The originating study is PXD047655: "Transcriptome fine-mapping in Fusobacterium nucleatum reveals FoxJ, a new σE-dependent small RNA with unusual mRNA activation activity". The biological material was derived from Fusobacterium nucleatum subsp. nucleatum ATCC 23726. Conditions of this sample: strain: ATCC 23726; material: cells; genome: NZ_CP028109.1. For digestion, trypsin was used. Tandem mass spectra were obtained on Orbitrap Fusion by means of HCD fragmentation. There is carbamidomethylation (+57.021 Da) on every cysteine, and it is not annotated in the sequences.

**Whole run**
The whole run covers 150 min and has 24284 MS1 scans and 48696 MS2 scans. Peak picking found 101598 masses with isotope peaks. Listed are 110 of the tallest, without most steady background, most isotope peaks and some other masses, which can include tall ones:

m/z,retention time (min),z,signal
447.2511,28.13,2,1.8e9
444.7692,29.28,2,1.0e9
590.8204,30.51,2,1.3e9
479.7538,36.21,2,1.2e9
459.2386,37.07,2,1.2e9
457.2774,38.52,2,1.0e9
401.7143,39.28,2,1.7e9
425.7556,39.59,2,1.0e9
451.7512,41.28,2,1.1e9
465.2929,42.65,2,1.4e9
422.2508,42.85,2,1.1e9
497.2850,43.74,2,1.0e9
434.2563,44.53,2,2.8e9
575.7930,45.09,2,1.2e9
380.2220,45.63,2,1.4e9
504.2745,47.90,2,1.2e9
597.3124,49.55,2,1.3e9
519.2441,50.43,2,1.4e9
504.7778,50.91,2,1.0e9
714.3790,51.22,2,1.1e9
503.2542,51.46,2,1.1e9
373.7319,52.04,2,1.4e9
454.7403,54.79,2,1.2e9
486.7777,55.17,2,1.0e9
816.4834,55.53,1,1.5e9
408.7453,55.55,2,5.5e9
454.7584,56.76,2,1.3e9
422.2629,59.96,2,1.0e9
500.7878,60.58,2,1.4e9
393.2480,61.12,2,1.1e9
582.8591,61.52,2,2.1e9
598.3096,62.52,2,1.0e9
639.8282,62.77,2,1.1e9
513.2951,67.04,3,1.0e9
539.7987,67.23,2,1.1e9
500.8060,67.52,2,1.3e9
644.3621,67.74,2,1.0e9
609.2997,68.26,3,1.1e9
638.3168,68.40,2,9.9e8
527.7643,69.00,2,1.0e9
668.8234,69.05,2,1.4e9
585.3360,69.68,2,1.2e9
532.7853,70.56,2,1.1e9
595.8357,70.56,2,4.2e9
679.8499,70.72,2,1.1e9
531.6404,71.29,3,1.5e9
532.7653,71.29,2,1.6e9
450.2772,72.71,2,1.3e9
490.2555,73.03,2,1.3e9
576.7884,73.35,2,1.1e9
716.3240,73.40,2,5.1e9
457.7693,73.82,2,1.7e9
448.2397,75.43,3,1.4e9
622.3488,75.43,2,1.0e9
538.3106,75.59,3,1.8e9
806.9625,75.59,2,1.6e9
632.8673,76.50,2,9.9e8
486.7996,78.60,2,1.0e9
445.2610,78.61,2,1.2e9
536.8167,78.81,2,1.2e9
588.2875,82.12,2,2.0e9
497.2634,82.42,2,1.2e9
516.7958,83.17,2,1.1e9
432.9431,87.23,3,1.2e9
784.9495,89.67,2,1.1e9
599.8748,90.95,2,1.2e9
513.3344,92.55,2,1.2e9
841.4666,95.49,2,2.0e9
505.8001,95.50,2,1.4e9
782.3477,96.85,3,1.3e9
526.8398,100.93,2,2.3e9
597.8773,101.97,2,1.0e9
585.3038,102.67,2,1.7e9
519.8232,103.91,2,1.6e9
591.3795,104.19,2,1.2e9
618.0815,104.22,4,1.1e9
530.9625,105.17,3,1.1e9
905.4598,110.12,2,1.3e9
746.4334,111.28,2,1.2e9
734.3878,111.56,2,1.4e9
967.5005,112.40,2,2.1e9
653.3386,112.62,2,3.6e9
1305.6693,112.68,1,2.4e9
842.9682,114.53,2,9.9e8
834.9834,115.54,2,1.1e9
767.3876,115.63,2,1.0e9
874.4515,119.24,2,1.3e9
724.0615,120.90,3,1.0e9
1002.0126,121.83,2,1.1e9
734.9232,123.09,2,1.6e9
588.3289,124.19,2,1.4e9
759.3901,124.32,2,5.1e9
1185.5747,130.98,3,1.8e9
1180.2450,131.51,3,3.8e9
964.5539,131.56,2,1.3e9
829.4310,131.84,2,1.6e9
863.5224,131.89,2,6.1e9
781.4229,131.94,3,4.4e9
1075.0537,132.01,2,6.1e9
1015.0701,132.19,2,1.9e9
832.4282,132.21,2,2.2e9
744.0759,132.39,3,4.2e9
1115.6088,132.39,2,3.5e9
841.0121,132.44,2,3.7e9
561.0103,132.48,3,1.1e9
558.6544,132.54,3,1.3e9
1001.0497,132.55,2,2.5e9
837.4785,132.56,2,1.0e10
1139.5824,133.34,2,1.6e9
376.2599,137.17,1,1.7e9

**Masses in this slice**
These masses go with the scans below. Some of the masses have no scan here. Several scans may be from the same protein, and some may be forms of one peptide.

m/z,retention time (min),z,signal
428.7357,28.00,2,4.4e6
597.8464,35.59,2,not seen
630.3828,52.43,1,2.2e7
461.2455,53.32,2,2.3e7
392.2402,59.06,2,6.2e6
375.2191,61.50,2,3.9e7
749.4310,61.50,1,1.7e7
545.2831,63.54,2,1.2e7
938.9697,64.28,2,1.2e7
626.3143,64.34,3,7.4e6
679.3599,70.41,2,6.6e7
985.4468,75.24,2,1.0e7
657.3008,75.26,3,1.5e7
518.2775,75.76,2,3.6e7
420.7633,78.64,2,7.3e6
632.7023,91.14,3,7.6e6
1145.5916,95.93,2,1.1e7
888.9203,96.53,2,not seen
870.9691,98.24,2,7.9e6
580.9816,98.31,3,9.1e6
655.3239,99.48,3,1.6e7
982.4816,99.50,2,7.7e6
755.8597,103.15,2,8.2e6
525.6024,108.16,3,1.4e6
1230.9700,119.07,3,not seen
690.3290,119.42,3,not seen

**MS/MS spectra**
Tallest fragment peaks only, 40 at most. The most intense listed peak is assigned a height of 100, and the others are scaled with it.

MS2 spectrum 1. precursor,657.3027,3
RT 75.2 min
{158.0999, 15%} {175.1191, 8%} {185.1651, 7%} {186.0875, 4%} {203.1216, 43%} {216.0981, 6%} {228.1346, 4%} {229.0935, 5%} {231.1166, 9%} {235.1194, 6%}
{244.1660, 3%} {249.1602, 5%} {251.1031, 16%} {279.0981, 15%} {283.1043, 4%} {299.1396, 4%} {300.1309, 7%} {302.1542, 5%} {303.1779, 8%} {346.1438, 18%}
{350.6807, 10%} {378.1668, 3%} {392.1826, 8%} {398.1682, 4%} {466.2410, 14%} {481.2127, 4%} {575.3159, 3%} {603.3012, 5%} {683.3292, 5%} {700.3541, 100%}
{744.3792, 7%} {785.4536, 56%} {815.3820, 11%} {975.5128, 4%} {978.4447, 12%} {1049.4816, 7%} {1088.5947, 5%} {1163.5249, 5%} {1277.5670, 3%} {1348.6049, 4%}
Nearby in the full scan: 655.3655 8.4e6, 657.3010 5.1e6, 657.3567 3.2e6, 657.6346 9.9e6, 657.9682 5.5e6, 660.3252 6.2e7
Candidates, best first:
1) MVDYLANNAYDPHYGAR | 99%
Protein: Chaperone protein ClpB (clpB, Q8RHQ8)
Peaks accounted for: 175.1191 is y1, 186.0875 is int AN, 203.1216 is a2, 229.0935 is int NN, 231.1166 is b2, 235.1194 is int PH, 251.1031 is int DY-28, 279.0981 is int DY, 300.1309 is int ANN, 302.1542 is y5^2, 303.1779 is y3, 346.1438 is b3, 350.6807 is y6^2, 378.1668 is int VDY, 392.1826 is int DYL, 466.2410 is y4, 481.2127 is y8-17^2, 603.3012 is y5, 683.3292 is y6-17, 700.3541 is y6, 815.3820 is y7, 978.4447 is y8, 1049.4816 is y9, 1163.5249 is y10, 1277.5670 is y11, 1348.6049 is y12

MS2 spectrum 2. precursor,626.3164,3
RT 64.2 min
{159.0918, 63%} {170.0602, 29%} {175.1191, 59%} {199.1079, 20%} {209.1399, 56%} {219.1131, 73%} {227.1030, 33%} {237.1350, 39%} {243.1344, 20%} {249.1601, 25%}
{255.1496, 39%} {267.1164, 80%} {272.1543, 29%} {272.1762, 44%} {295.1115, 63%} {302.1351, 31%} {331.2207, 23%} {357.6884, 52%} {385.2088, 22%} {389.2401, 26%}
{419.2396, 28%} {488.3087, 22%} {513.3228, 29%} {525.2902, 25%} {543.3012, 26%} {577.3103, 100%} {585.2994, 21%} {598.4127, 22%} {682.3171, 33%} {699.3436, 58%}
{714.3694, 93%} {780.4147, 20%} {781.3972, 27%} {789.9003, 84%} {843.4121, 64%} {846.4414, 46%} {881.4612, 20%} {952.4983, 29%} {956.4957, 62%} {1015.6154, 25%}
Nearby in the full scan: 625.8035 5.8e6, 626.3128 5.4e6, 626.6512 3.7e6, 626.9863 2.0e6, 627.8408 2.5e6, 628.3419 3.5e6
Candidates, best first:
1) KVDNQNPEATYEVLEK | 90%
Protein: Chaperone protein ClpB (clpB, Q8RHQ8)
Peaks accounted for: 389.2401 is y3, 488.3087 is y4, 585.2994 is b5, 682.3171 is b6-17, 699.3436 is b6, 780.4147 is y6, 881.4612 is y7, 952.4983 is y8
Looks chimeric with: YMLEHGTPFR (2+), giving 175.1191 is y1, 295.1115 is b2, 419.2396 is y3, 577.3103 is y5, 714.3694 is y6, 843.4121 is y7, 956.4957 is y8

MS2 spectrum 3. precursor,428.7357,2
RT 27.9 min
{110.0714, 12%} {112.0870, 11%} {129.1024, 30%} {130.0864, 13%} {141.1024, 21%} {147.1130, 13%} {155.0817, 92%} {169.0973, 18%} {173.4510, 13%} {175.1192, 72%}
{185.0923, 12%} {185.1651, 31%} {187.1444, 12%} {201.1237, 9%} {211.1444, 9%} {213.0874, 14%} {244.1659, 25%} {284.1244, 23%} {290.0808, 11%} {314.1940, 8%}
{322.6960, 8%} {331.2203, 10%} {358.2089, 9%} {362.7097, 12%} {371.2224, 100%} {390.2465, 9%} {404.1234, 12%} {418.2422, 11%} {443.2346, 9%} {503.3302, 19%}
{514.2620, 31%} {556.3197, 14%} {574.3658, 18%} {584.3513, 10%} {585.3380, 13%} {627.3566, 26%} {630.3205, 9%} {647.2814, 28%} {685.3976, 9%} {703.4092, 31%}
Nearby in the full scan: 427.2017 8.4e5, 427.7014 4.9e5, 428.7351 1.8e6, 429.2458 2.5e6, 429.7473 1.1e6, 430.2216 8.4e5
Candidates, best first:
1) DPALERR | 99%
Protein: Chaperone protein ClpB (clpB, Q8RHQ8)
Peaks accounted for: 112.0870 is Imm-R-17, 175.1192 is y1, 185.0923 is a2, 213.0874 is b2, 284.1244 is b3, 314.1940 is y2-17, 322.6960 is y5^2, 331.2203 is y2, 362.7097 is y6-17^2, 371.2224 is y6^2, 443.2346 is y3-17, 556.3197 is y4-17, 627.3566 is y5-17

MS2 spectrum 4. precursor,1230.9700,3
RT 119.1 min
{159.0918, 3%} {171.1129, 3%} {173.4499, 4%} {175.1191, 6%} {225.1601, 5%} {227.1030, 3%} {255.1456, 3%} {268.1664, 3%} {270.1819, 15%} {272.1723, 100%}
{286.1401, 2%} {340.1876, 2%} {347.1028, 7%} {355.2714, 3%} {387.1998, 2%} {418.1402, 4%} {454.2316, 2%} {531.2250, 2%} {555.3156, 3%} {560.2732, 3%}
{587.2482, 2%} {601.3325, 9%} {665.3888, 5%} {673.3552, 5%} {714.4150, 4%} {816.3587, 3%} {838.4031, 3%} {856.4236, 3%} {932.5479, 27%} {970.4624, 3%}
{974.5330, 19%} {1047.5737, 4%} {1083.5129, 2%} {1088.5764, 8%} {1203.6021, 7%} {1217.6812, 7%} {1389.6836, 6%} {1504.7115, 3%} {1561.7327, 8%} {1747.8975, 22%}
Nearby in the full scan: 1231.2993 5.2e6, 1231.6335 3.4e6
Candidates, best first: not identified

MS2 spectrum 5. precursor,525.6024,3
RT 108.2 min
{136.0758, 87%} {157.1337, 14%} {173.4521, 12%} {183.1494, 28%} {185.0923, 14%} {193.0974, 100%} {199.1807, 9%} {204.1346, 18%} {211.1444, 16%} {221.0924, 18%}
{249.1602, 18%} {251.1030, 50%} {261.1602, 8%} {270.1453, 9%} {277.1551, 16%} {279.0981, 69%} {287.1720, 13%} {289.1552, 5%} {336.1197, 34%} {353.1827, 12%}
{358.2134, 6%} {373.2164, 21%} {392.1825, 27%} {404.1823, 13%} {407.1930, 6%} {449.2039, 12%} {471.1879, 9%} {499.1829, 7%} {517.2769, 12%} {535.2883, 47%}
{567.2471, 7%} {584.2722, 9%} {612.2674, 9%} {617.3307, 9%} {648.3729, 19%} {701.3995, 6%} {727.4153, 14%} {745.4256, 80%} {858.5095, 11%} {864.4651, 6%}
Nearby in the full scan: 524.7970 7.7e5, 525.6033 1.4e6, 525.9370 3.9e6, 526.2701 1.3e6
Candidates, best first: no reliable match

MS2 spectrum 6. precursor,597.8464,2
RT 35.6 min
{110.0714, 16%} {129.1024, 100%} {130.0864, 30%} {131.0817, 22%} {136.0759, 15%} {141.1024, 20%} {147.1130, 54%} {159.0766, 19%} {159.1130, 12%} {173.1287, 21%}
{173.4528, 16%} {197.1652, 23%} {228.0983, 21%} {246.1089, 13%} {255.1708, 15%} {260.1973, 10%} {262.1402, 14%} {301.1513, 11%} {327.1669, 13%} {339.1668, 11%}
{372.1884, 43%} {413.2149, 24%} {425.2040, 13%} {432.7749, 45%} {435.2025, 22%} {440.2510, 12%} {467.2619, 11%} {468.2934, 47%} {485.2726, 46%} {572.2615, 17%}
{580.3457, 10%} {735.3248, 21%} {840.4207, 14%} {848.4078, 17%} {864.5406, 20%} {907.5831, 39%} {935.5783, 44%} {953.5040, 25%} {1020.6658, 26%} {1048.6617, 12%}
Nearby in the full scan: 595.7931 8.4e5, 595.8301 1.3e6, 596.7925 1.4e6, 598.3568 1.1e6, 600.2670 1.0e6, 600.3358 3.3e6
Candidates, best first:
1) KILANEIHEK | 90%
Protein: a variant or close relative of Chaperone protein ClpB (clpB, Q8RHQ8)
Peaks accounted for: 110.0714 is Imm-H, 129.1024 is y1-18, 130.0864 is y1-17, 147.1130 is y1, 413.2149 is y3, 840.4207 is y7, 953.5040 is y8

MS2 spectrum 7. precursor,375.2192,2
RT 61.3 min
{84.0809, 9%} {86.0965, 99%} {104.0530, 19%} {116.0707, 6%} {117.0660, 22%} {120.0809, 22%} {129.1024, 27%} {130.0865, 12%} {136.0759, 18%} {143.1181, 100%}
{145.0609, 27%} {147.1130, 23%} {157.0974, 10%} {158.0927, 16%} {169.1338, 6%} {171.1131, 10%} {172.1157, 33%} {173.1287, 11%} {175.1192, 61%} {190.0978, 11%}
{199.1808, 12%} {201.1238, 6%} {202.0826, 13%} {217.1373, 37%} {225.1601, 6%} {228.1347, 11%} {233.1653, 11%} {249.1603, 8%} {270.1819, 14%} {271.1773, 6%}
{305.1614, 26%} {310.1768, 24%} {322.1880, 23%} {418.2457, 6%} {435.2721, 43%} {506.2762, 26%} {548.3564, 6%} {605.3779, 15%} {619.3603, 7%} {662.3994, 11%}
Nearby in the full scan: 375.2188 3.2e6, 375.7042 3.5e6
Candidates, best first:
1) SGGIIFR | 99%
Protein: UDP-3-O-acyl-N-acetylglucosamine deacetylase (lpxC, D5RAK2)
Peaks accounted for: 86.0965 is Imm-L/I, 117.0660 is a2, 120.0809 is Imm-F, 143.1181 is int GI-28, 145.0609 is b2, 158.0927 is y1-17, 171.1131 is int GI, 175.1192 is y1, 202.0826 is b3, 228.1347 is int GGI, 305.1614 is y2-17, 322.1880 is y2, 418.2457 is y3-17, 435.2721 is y3, 548.3564 is y4, 605.3779 is y5, 662.3994 is y6

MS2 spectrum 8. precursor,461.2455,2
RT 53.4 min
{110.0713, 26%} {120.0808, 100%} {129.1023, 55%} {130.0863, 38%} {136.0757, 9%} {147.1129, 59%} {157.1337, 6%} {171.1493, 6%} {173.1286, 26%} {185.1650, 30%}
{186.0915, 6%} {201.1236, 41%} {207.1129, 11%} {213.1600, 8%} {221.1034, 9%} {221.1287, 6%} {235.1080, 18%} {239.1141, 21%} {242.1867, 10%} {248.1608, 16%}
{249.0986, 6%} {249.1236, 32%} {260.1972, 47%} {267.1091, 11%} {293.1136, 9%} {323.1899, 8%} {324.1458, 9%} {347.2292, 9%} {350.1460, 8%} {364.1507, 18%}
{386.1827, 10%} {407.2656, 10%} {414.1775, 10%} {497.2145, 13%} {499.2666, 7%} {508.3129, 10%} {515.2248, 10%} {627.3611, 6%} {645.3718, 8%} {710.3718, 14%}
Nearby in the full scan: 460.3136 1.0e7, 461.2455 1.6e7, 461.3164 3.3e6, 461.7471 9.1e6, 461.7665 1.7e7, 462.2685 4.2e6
Candidates, best first:
1) FEHTFLK | 99%
Protein: UDP-3-O-acyl-N-acetylglucosamine deacetylase (lpxC, D5RAK2)
Peaks accounted for: 110.0713 is Imm-H, 120.0808 is Imm-F, 129.1023 is y1-18, 130.0863 is y1-17, 147.1129 is y1, 221.1034 is int HT-18, 239.1141 is int HT, 242.1867 is y2-18, 249.0986 is int EH-18, 249.1236 is a2, 260.1972 is y2, 267.1091 is int EH, 323.1899 is y5^2, 386.1827 is a3, 407.2656 is y3, 414.1775 is b3, 497.2145 is b4-18, 499.2666 is int HTFL, 508.3129 is y4, 515.2248 is b4, 627.3611 is y5-18, 645.3718 is y5

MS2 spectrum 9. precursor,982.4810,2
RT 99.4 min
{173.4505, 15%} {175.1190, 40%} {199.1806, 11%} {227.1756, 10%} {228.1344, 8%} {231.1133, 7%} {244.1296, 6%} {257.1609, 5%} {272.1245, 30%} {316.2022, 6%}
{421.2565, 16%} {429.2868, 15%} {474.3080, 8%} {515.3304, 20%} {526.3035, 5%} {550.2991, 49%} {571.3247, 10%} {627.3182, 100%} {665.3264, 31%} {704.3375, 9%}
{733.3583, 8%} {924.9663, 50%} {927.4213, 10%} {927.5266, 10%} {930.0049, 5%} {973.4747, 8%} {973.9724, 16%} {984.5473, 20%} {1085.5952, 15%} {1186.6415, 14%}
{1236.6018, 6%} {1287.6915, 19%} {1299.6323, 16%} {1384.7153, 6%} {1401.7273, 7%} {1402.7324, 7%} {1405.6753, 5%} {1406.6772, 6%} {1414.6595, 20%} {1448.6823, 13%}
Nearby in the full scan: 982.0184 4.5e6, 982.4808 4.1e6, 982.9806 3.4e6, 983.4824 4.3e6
Candidates, best first:
1) DGVLNPDGLRFDDEFVR | 99%
Protein: UDP-3-O-acyl-N-acetylglucosamine deacetylase (lpxC, D5RAK2)
Peaks accounted for: 175.1190 is y1, 228.1344 is int LN, 244.1296 is a3, 257.1609 is y2-17, 272.1245 is b3, 421.2565 is y3, 550.2991 is y4, 627.3182 is y10^2, 665.3264 is y5, 733.3583 is y12^2, 924.9663 is y16^2, 927.4213 is y7, 973.4747 is precursor-18^2, 973.9724 is precursor-17^2, 1236.6018 is y10-17, 1299.6323 is b12, 1414.6595 is b13, 1448.6823 is y12-17

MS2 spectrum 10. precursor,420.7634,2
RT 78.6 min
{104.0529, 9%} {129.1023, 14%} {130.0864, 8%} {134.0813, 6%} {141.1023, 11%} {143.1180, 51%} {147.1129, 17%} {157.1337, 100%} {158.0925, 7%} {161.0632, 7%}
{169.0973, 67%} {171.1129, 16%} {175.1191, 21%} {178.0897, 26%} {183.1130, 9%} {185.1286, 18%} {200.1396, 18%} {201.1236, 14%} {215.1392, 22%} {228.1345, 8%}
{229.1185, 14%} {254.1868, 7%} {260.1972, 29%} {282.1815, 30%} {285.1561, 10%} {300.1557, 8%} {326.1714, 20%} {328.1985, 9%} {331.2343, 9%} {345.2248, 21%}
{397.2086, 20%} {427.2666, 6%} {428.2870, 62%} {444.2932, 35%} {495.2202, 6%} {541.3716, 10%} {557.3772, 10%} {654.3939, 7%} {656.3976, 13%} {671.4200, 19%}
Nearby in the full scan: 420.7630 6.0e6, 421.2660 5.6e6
Candidates, best first:
1) ALDLPAIK | 99%
Protein: Chaperone protein ClpB (clpB, Q8RHQ8)
Peaks accounted for: 129.1023 is y1-18, 130.0864 is y1-17, 147.1129 is y1, 157.1337 is a2, 185.1286 is b2, 260.1972 is y2, 282.1815 is int LPA, 300.1557 is b3, 326.1714 is int DLP, 331.2343 is y3, 397.2086 is int DLPA, 428.2870 is y4, 541.3716 is y5, 656.3976 is y6
Looks chimeric with: GLNIVGLR (2+), giving 171.1129 is b2, 175.1191 is y1, 285.1561 is b3, 345.2248 is y3, 444.2932 is y4, 557.3772 is y5, 671.4200 is y6

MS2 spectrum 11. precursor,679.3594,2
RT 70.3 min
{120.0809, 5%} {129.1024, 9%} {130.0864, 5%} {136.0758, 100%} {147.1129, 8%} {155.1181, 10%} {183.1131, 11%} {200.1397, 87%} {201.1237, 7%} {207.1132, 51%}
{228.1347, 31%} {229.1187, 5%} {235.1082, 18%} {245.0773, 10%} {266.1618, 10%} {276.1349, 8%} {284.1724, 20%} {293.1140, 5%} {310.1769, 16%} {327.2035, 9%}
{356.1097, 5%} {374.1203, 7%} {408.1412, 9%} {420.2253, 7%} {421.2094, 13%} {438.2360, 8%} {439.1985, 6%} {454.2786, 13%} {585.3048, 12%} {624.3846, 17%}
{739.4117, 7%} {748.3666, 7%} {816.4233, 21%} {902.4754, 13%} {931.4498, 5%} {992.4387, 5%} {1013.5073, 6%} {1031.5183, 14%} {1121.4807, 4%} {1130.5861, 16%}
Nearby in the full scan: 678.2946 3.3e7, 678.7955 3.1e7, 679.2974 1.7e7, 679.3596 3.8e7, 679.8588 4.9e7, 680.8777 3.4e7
Candidates, best first:
1) NIVEYDGIGLHK | 99%
Protein: UDP-3-O-acyl-N-acetylglucosamine deacetylase (lpxC, D5RAK2)
Peaks accounted for: 129.1024 is y1-18, 130.0864 is y1-17, 136.0758 is Imm-Y, 147.1129 is y1, 200.1397 is a2, 201.1237 is int VE-28, 228.1347 is b2, 229.1187 is int VE, 266.1618 is y2-18, 284.1724 is y2, 293.1140 is int EY, 310.1769 is b3-17, 327.2035 is b3, 408.1412 is int EYD, 438.2360 is b4-18, 454.2786 is y4, 624.3846 is y6, 739.4117 is y7, 902.4754 is y8, 1013.5073 is y9-18, 1031.5183 is y9, 1130.5861 is y10
Looks chimeric with: YAEDEYFQYK (2+), giving 235.1082 is b2, 585.3048 is y4, 748.3666 is y5, 992.4387 is y7, 1121.4807 is y8

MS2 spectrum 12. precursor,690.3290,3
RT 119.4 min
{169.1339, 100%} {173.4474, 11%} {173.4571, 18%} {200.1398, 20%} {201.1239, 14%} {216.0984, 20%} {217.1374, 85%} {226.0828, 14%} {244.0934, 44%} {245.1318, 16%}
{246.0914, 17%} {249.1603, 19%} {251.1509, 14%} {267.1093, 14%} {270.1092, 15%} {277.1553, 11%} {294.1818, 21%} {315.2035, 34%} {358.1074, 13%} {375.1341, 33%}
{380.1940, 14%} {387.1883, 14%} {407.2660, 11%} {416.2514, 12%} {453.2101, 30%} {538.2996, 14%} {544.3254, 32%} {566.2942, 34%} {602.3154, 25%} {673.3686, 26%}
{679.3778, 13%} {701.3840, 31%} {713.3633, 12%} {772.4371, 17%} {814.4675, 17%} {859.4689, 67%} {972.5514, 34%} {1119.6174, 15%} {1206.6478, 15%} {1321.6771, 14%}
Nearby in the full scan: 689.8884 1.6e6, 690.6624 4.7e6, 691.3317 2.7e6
Candidates, best first:
1) IMNEMEDSFLSVEHIFK | 99%
Protein: Chaperone protein ClpB (clpB, Q8RHQ8)
Peaks accounted for: 217.1374 is a2, 245.1318 is b2, 277.1553 is y2-17, 294.1818 is y2, 375.1341 is int MNE, 380.1940 is int EHI, 407.2660 is y3, 453.2101 is int SVEH, 544.3254 is y4, 673.3686 is y5, 772.4371 is y6, 859.4689 is y7, 972.5514 is y8, 1119.6174 is y9, 1206.6478 is y10, 1321.6771 is y11

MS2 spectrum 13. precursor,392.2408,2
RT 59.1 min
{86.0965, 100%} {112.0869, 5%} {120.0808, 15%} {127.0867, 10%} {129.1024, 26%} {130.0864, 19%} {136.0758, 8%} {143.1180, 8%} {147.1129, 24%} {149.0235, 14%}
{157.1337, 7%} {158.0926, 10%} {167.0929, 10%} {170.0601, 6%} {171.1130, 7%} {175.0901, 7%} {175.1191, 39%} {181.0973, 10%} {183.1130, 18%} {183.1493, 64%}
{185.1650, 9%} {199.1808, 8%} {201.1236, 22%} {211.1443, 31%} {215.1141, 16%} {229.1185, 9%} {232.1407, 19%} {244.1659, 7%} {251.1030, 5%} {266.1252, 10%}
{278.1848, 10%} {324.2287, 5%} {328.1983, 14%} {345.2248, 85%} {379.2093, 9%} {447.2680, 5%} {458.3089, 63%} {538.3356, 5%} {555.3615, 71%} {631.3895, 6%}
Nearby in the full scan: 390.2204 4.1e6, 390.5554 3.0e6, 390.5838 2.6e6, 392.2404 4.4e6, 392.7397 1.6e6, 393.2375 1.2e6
Candidates, best first:
1) IDPIIGR | 99%
Protein: Chaperone protein ClpB (clpB, Q8RHQ8)
Peaks accounted for: 86.0965 is Imm-L/I, 112.0869 is Imm-R-17, 143.1180 is int IG-28, 158.0926 is y1-17, 171.1130 is int IG, 175.1191 is y1, 183.1493 is int PI-28, 201.1236 is a2, 211.1443 is int PI, 215.1141 is y2-17, 229.1185 is b2, 232.1407 is y2, 278.1848 is y5^2, 324.2287 is int PII, 328.1983 is y3-17, 345.2248 is y3, 458.3089 is y4, 538.3356 is y5-17, 555.3615 is y5

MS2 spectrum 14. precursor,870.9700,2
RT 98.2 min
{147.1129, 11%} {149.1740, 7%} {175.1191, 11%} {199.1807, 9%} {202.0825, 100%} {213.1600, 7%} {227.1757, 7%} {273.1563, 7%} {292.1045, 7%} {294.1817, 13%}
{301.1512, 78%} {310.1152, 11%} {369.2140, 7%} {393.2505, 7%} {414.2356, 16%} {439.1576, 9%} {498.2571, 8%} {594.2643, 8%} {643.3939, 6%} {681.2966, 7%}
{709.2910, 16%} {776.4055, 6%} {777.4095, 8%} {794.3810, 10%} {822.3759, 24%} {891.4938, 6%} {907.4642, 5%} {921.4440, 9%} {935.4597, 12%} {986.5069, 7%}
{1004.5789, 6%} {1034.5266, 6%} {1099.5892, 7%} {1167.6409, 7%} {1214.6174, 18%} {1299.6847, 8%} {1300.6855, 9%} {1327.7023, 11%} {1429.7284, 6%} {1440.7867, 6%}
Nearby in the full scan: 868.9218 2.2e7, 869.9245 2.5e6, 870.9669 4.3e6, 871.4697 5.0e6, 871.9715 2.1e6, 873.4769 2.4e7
Candidates, best first:
1) SNVLIDLDNNHIVFK | 99%
Protein: Chaperone protein ClpB (clpB, Q8RHQ8)
Peaks accounted for: 147.1129 is y1, 199.1807 is int LI-28, 202.0825 is b2, 213.1600 is int VL, 227.1757 is int LI, 273.1563 is a3, 294.1817 is y2, 301.1512 is b3, 393.2505 is y3, 414.2356 is b4, 643.3939 is y5, 986.5069 is y8, 1099.5892 is y9, 1214.6174 is y10, 1327.7023 is y11, 1440.7867 is y12

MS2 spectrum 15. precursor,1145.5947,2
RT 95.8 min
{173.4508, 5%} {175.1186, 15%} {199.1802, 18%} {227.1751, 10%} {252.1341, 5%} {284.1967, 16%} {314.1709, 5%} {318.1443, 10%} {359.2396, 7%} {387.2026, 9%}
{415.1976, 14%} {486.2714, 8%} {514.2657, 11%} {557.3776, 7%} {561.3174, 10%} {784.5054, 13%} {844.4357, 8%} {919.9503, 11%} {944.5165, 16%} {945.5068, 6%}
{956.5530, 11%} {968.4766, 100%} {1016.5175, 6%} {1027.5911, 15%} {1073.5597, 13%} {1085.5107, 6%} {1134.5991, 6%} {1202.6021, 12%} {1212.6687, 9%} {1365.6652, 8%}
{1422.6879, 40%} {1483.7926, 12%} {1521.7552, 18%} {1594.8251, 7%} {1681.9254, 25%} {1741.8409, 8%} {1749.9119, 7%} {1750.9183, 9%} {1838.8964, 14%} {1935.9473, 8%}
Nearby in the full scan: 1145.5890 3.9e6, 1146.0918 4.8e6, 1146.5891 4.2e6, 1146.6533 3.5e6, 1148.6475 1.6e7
Candidates, best first:
1) LIGAPPGYVGYEEGGQLTEAIR | 99%
Protein: Chaperone protein ClpB (clpB, Q8RHQ8)
Peaks accounted for: 175.1186 is y1, 199.1802 is a2, 227.1751 is b2, 252.1341 is int PPG, 284.1967 is b3, 314.1709 is int EAI, 318.1443 is int PGY, 359.2396 is y3, 415.1976 is int PPGY, 514.2657 is int PPGYV, 919.9503 is y17^2, 944.5165 is y9, 968.4766 is y18^2, 1073.5597 is y10, 1202.6021 is y11, 1365.6652 is y12, 1422.6879 is y13, 1521.7552 is y14, 1741.8409 is y16, 1838.8964 is y17, 1935.9473 is y18

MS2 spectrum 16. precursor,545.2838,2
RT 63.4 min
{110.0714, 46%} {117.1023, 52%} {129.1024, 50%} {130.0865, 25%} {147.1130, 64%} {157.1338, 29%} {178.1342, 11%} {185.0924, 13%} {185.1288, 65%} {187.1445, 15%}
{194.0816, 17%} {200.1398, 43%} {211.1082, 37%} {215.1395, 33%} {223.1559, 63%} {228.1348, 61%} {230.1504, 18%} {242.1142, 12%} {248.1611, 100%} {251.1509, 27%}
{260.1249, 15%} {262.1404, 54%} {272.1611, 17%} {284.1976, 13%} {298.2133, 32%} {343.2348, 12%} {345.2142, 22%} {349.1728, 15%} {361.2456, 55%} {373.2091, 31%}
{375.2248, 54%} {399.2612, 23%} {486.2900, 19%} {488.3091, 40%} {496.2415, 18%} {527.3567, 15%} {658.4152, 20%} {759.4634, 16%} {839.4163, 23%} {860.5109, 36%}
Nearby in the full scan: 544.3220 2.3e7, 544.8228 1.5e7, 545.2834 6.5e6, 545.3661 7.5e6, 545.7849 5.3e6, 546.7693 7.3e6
Candidates, best first:
1) HITLEFSDK | 99%
Protein: Chaperone protein ClpB (clpB, Q8RHQ8)
Peaks accounted for: 110.0714 is Imm-H, 129.1024 is y1-18, 130.0865 is y1-17, 147.1130 is y1, 223.1559 is a2, 251.1509 is b2, 262.1404 is y2, 349.1728 is y3, 496.2415 is y4, 839.4163 is y7

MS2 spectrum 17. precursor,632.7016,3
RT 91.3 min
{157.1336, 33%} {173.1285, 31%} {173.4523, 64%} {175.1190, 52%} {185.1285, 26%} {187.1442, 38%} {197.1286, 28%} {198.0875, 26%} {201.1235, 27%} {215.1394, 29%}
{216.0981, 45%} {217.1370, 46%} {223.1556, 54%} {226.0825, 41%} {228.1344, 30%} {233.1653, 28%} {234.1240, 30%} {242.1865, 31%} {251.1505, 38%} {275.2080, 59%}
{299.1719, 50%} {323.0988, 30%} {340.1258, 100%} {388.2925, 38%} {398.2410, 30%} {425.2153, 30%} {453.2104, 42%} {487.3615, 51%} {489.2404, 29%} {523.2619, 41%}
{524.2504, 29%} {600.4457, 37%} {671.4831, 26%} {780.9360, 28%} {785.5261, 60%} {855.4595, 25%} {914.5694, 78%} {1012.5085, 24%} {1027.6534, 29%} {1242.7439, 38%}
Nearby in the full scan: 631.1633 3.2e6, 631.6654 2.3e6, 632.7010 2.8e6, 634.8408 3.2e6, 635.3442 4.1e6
Candidates, best first:
1) QNNLALGGTLENAIVIKK | 99%
Protein: UDP-3-O-acyl-N-acetylglucosamine deacetylase (lpxC, D5RAK2)
Peaks accounted for: 157.1336 is int LA-28, 185.1285 is int LA, 187.1442 is int TL-28, 197.1286 is int TL-18, 198.0875 is int GGT-18, 215.1394 is int TL, 216.0981 is int GGT, 226.0825 is b2-17, 228.1344 is int NL, 242.1865 is int IK, 275.2080 is y2, 299.1719 is int NLA, 340.1258 is b3-17, 388.2925 is y3, 398.2410 is int NAIV, 453.2104 is b4-17, 487.3615 is y4, 523.2619 is b5-18, 524.2504 is b5-17, 600.4457 is y5, 671.4831 is y6, 785.5261 is y7, 914.5694 is y8, 1027.6534 is y9, 1242.7439 is y12

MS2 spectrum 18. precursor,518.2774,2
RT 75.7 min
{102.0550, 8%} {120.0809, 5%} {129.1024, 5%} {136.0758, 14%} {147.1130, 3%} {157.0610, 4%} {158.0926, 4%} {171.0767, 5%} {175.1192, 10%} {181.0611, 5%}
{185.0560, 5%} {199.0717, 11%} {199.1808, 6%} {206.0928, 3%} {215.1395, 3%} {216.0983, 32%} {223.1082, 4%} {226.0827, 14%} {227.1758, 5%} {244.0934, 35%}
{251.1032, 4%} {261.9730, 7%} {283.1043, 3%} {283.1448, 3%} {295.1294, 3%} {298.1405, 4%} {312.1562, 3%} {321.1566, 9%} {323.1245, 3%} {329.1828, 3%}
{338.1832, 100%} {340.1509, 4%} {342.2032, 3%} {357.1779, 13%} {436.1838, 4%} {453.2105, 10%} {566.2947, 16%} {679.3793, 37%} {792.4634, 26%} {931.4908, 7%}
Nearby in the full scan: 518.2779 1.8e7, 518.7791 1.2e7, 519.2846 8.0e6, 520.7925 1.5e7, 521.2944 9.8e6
Candidates, best first:
1) NEILLDYR | 99%
Protein: UDP-3-O-acyl-N-acetylglucosamine deacetylase (lpxC, D5RAK2)
Peaks accounted for: 102.0550 is Imm-E, 136.0758 is Imm-Y, 158.0926 is y1-17, 175.1192 is y1, 199.1808 is int IL-28, 216.0983 is a2, 226.0827 is b2-18, 227.1758 is int IL, 244.0934 is b2, 321.1566 is y2-17, 329.1828 is a3, 338.1832 is y2, 340.1509 is b3-17, 342.2032 is int LLD, 357.1779 is b3, 436.1838 is y3-17, 453.2105 is y3, 566.2947 is y4, 679.3793 is y5, 792.4634 is y6

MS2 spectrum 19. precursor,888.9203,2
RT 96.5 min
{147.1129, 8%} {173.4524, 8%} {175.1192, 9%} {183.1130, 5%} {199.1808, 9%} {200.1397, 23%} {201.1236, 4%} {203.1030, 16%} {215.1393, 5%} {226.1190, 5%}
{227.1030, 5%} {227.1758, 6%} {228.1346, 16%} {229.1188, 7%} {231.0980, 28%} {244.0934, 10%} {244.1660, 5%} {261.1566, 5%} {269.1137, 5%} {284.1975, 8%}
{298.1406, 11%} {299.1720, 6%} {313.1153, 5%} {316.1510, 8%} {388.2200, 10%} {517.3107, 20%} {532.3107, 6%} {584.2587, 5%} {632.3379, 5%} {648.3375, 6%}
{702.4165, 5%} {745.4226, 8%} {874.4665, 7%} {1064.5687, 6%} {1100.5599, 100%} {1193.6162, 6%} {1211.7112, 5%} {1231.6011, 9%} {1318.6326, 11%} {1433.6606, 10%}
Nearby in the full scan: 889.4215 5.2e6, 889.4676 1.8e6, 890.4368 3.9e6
Candidates, best first:
1) TEIDSMPEELDQLTR | 99%
Protein: Chaperone protein ClpB (clpB, Q8RHQ8)
Peaks accounted for: 175.1192 is y1, 201.1236 is int ID-28, 203.1030 is a2, 215.1393 is int LT, 227.1030 is int PE, 229.1188 is int ID, 231.0980 is b2, 244.0934 is int DQ, 298.1406 is int IDS-18, 316.1510 is int IDS, 517.3107 is y4, 584.2587 is int PEELD, 632.3379 is y5, 745.4226 is y6, 874.4665 is y7, 1100.5599 is y9, 1231.6011 is y10, 1318.6326 is y11, 1433.6606 is y12
Looks chimeric with: NIANGIEGSAFGISNLAK (2+), giving 147.1129 is y1, 228.1346 is b2, 299.1720 is b3, 532.3107 is y5, 702.4165 is y7, 1064.5687 is y11, 1193.6162 is y12

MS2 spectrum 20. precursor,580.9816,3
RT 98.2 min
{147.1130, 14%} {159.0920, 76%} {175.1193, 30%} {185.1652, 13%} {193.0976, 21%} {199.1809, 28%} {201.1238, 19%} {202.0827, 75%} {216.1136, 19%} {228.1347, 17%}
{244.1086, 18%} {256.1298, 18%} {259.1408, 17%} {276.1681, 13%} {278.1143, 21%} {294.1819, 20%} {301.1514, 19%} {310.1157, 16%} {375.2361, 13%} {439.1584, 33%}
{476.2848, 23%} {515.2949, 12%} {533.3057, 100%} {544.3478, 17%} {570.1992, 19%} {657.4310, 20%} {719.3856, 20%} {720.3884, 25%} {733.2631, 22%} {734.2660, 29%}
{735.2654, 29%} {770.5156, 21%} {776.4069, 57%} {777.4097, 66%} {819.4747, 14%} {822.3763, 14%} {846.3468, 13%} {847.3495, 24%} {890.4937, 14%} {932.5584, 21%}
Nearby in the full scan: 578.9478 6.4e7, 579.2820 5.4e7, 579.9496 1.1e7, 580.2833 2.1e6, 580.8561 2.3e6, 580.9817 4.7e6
The same neutral mass as scan 14, in a different charge state and at about the same time. Shared peaks include scan 14's b2, b3, y1 and y2.
Candidates, best first:
1) SNVLIDLDNNHIVFK | 90%
Protein: Chaperone protein ClpB (clpB, Q8RHQ8)
Peaks accounted for: 147.1130 is y1, 202.0827 is b2, 276.1681 is y2-18, 294.1819 is y2, 301.1514 is b3, 375.2361 is y3-18
Looks chimeric with: GYGLLIAGGIVK (2+), giving 278.1143 is b3, 544.3478 is y6, 657.4310 is y7, 770.5156 is y8

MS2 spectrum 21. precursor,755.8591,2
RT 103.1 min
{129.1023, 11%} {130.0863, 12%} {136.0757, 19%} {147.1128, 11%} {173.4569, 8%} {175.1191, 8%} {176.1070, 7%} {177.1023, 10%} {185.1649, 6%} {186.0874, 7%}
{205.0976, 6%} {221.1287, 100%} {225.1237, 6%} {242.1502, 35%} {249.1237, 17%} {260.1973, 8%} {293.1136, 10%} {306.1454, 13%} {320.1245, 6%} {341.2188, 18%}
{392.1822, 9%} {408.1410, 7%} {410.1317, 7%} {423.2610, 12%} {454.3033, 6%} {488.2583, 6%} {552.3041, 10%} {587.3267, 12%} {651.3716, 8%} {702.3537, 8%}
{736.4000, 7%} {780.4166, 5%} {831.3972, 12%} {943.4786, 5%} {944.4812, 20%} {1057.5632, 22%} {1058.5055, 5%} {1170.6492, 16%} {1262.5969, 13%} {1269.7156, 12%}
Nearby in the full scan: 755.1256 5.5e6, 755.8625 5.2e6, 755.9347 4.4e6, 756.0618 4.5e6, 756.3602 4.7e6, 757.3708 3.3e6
Candidates, best first:
1) TFGFDYEVEYLK | 99%
Protein: UDP-3-O-acyl-N-acetylglucosamine deacetylase (lpxC, D5RAK2)
Peaks accounted for: 129.1023 is y1-18, 130.0863 is y1-17, 136.0757 is Imm-Y, 147.1128 is y1, 177.1023 is int FG-28, 205.0976 is int FG, 221.1287 is a2, 249.1237 is b2, 260.1973 is y2, 293.1136 is int YE, 306.1454 is b3, 320.1245 is int GFD, 392.1822 is int YEV, 408.1410 is int DYE, 423.2610 is y3, 552.3041 is y4, 651.3716 is y5, 780.4166 is y6, 943.4786 is y7, 1058.5055 is y8, 1262.5969 is y10

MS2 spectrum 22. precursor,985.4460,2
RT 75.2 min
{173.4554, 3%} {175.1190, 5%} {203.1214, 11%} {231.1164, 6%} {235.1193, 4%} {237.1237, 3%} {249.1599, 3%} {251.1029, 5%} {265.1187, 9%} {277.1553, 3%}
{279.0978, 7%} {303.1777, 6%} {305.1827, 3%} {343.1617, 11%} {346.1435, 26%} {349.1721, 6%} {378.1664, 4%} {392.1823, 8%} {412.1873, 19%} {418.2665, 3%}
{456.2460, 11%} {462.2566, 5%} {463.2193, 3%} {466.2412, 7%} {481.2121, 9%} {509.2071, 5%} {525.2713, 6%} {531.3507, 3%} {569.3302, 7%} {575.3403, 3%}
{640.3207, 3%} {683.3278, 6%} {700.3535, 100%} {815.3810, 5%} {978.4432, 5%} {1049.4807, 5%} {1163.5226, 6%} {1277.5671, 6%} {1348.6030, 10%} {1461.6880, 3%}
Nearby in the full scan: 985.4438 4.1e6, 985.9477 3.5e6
The same neutral mass as scan 1, at another charge and at about the same time. Shared peaks include scan 1's y4, y6, y7, y8, y9, y10, y11 and y12.
Candidates, best first:
1) MVDYLANNAYDPHYGAR | 99%
Protein: Chaperone protein ClpB (clpB, Q8RHQ8)
Peaks accounted for: 175.1190 is y1, 203.1214 is a2, 231.1164 is b2, 235.1193 is int PH, 249.1599 is int YL-28, 251.1029 is int DY-28, 277.1553 is int YL, 279.0978 is int DY, 303.1777 is y3, 346.1435 is b3, 378.1664 is int VDY, 392.1823 is int DYL, 463.2193 is int DYLA, 466.2412 is y4, 481.2121 is y8-17^2, 509.2071 is b4, 683.3278 is y6-17, 700.3535 is y6, 815.3810 is y7, 978.4432 is y8, 1049.4807 is y9, 1163.5226 is y10, 1277.5671 is y11, 1348.6030 is y12, 1461.6880 is y13

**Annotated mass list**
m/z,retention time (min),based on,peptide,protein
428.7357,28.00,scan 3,DPALERR,clpB
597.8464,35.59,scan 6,KILANEIHEK,a variant or close relative of clpB
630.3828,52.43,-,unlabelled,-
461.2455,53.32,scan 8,FEHTFLK,lpxC
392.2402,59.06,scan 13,IDPIIGR,clpB
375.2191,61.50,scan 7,SGGIIFR,lpxC
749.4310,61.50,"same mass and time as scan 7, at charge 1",SGGIIFR,lpxC
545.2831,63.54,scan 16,HITLEFSDK,clpB
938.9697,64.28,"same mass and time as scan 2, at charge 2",KVDNQNPEATYEVLEK,clpB
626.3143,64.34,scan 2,KVDNQNPEATYEVLEK,clpB
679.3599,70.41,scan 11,NIVEYDGIGLHK,lpxC
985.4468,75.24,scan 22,MVDYLANNAYDPHYGAR,clpB
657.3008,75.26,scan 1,MVDYLANNAYDPHYGAR,clpB
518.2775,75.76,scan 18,NEILLDYR,lpxC
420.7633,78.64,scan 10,ALDLPAIK,clpB
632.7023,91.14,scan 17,QNNLALGGTLENAIVIKK,lpxC
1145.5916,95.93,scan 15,LIGAPPGYVGYEEGGQLTEAIR,clpB
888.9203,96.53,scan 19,TEIDSMPEELDQLTR,clpB
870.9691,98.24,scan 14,SNVLIDLDNNHIVFK,clpB
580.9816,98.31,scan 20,SNVLIDLDNNHIVFK,clpB
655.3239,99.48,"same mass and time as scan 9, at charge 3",DGVLNPDGLRFDDEFVR,lpxC
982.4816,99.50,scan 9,DGVLNPDGLRFDDEFVR,lpxC
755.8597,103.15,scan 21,TFGFDYEVEYLK,lpxC
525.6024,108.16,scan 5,unlabelled,-
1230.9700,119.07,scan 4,unlabelled,-
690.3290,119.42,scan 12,IMNEMEDSFLSVEHIFK,clpB

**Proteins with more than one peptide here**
- Scans 1, 2, 3, 6, 10, 12, 13, 14, 15, 16, 19, 20 and 22: 11 peptides of Chaperone protein ClpB (clpB, Q8RHQ8) or of its close relatives.
- Scans 7, 8, 9, 11, 17, 18 and 21: 7 peptides of UDP-3-O-acyl-N-acetylglucosamine deacetylase (lpxC, D5RAK2). These scans cover residues 14-25, 38-44, 53-60, 167-173 and 195-241 of its 283 residues.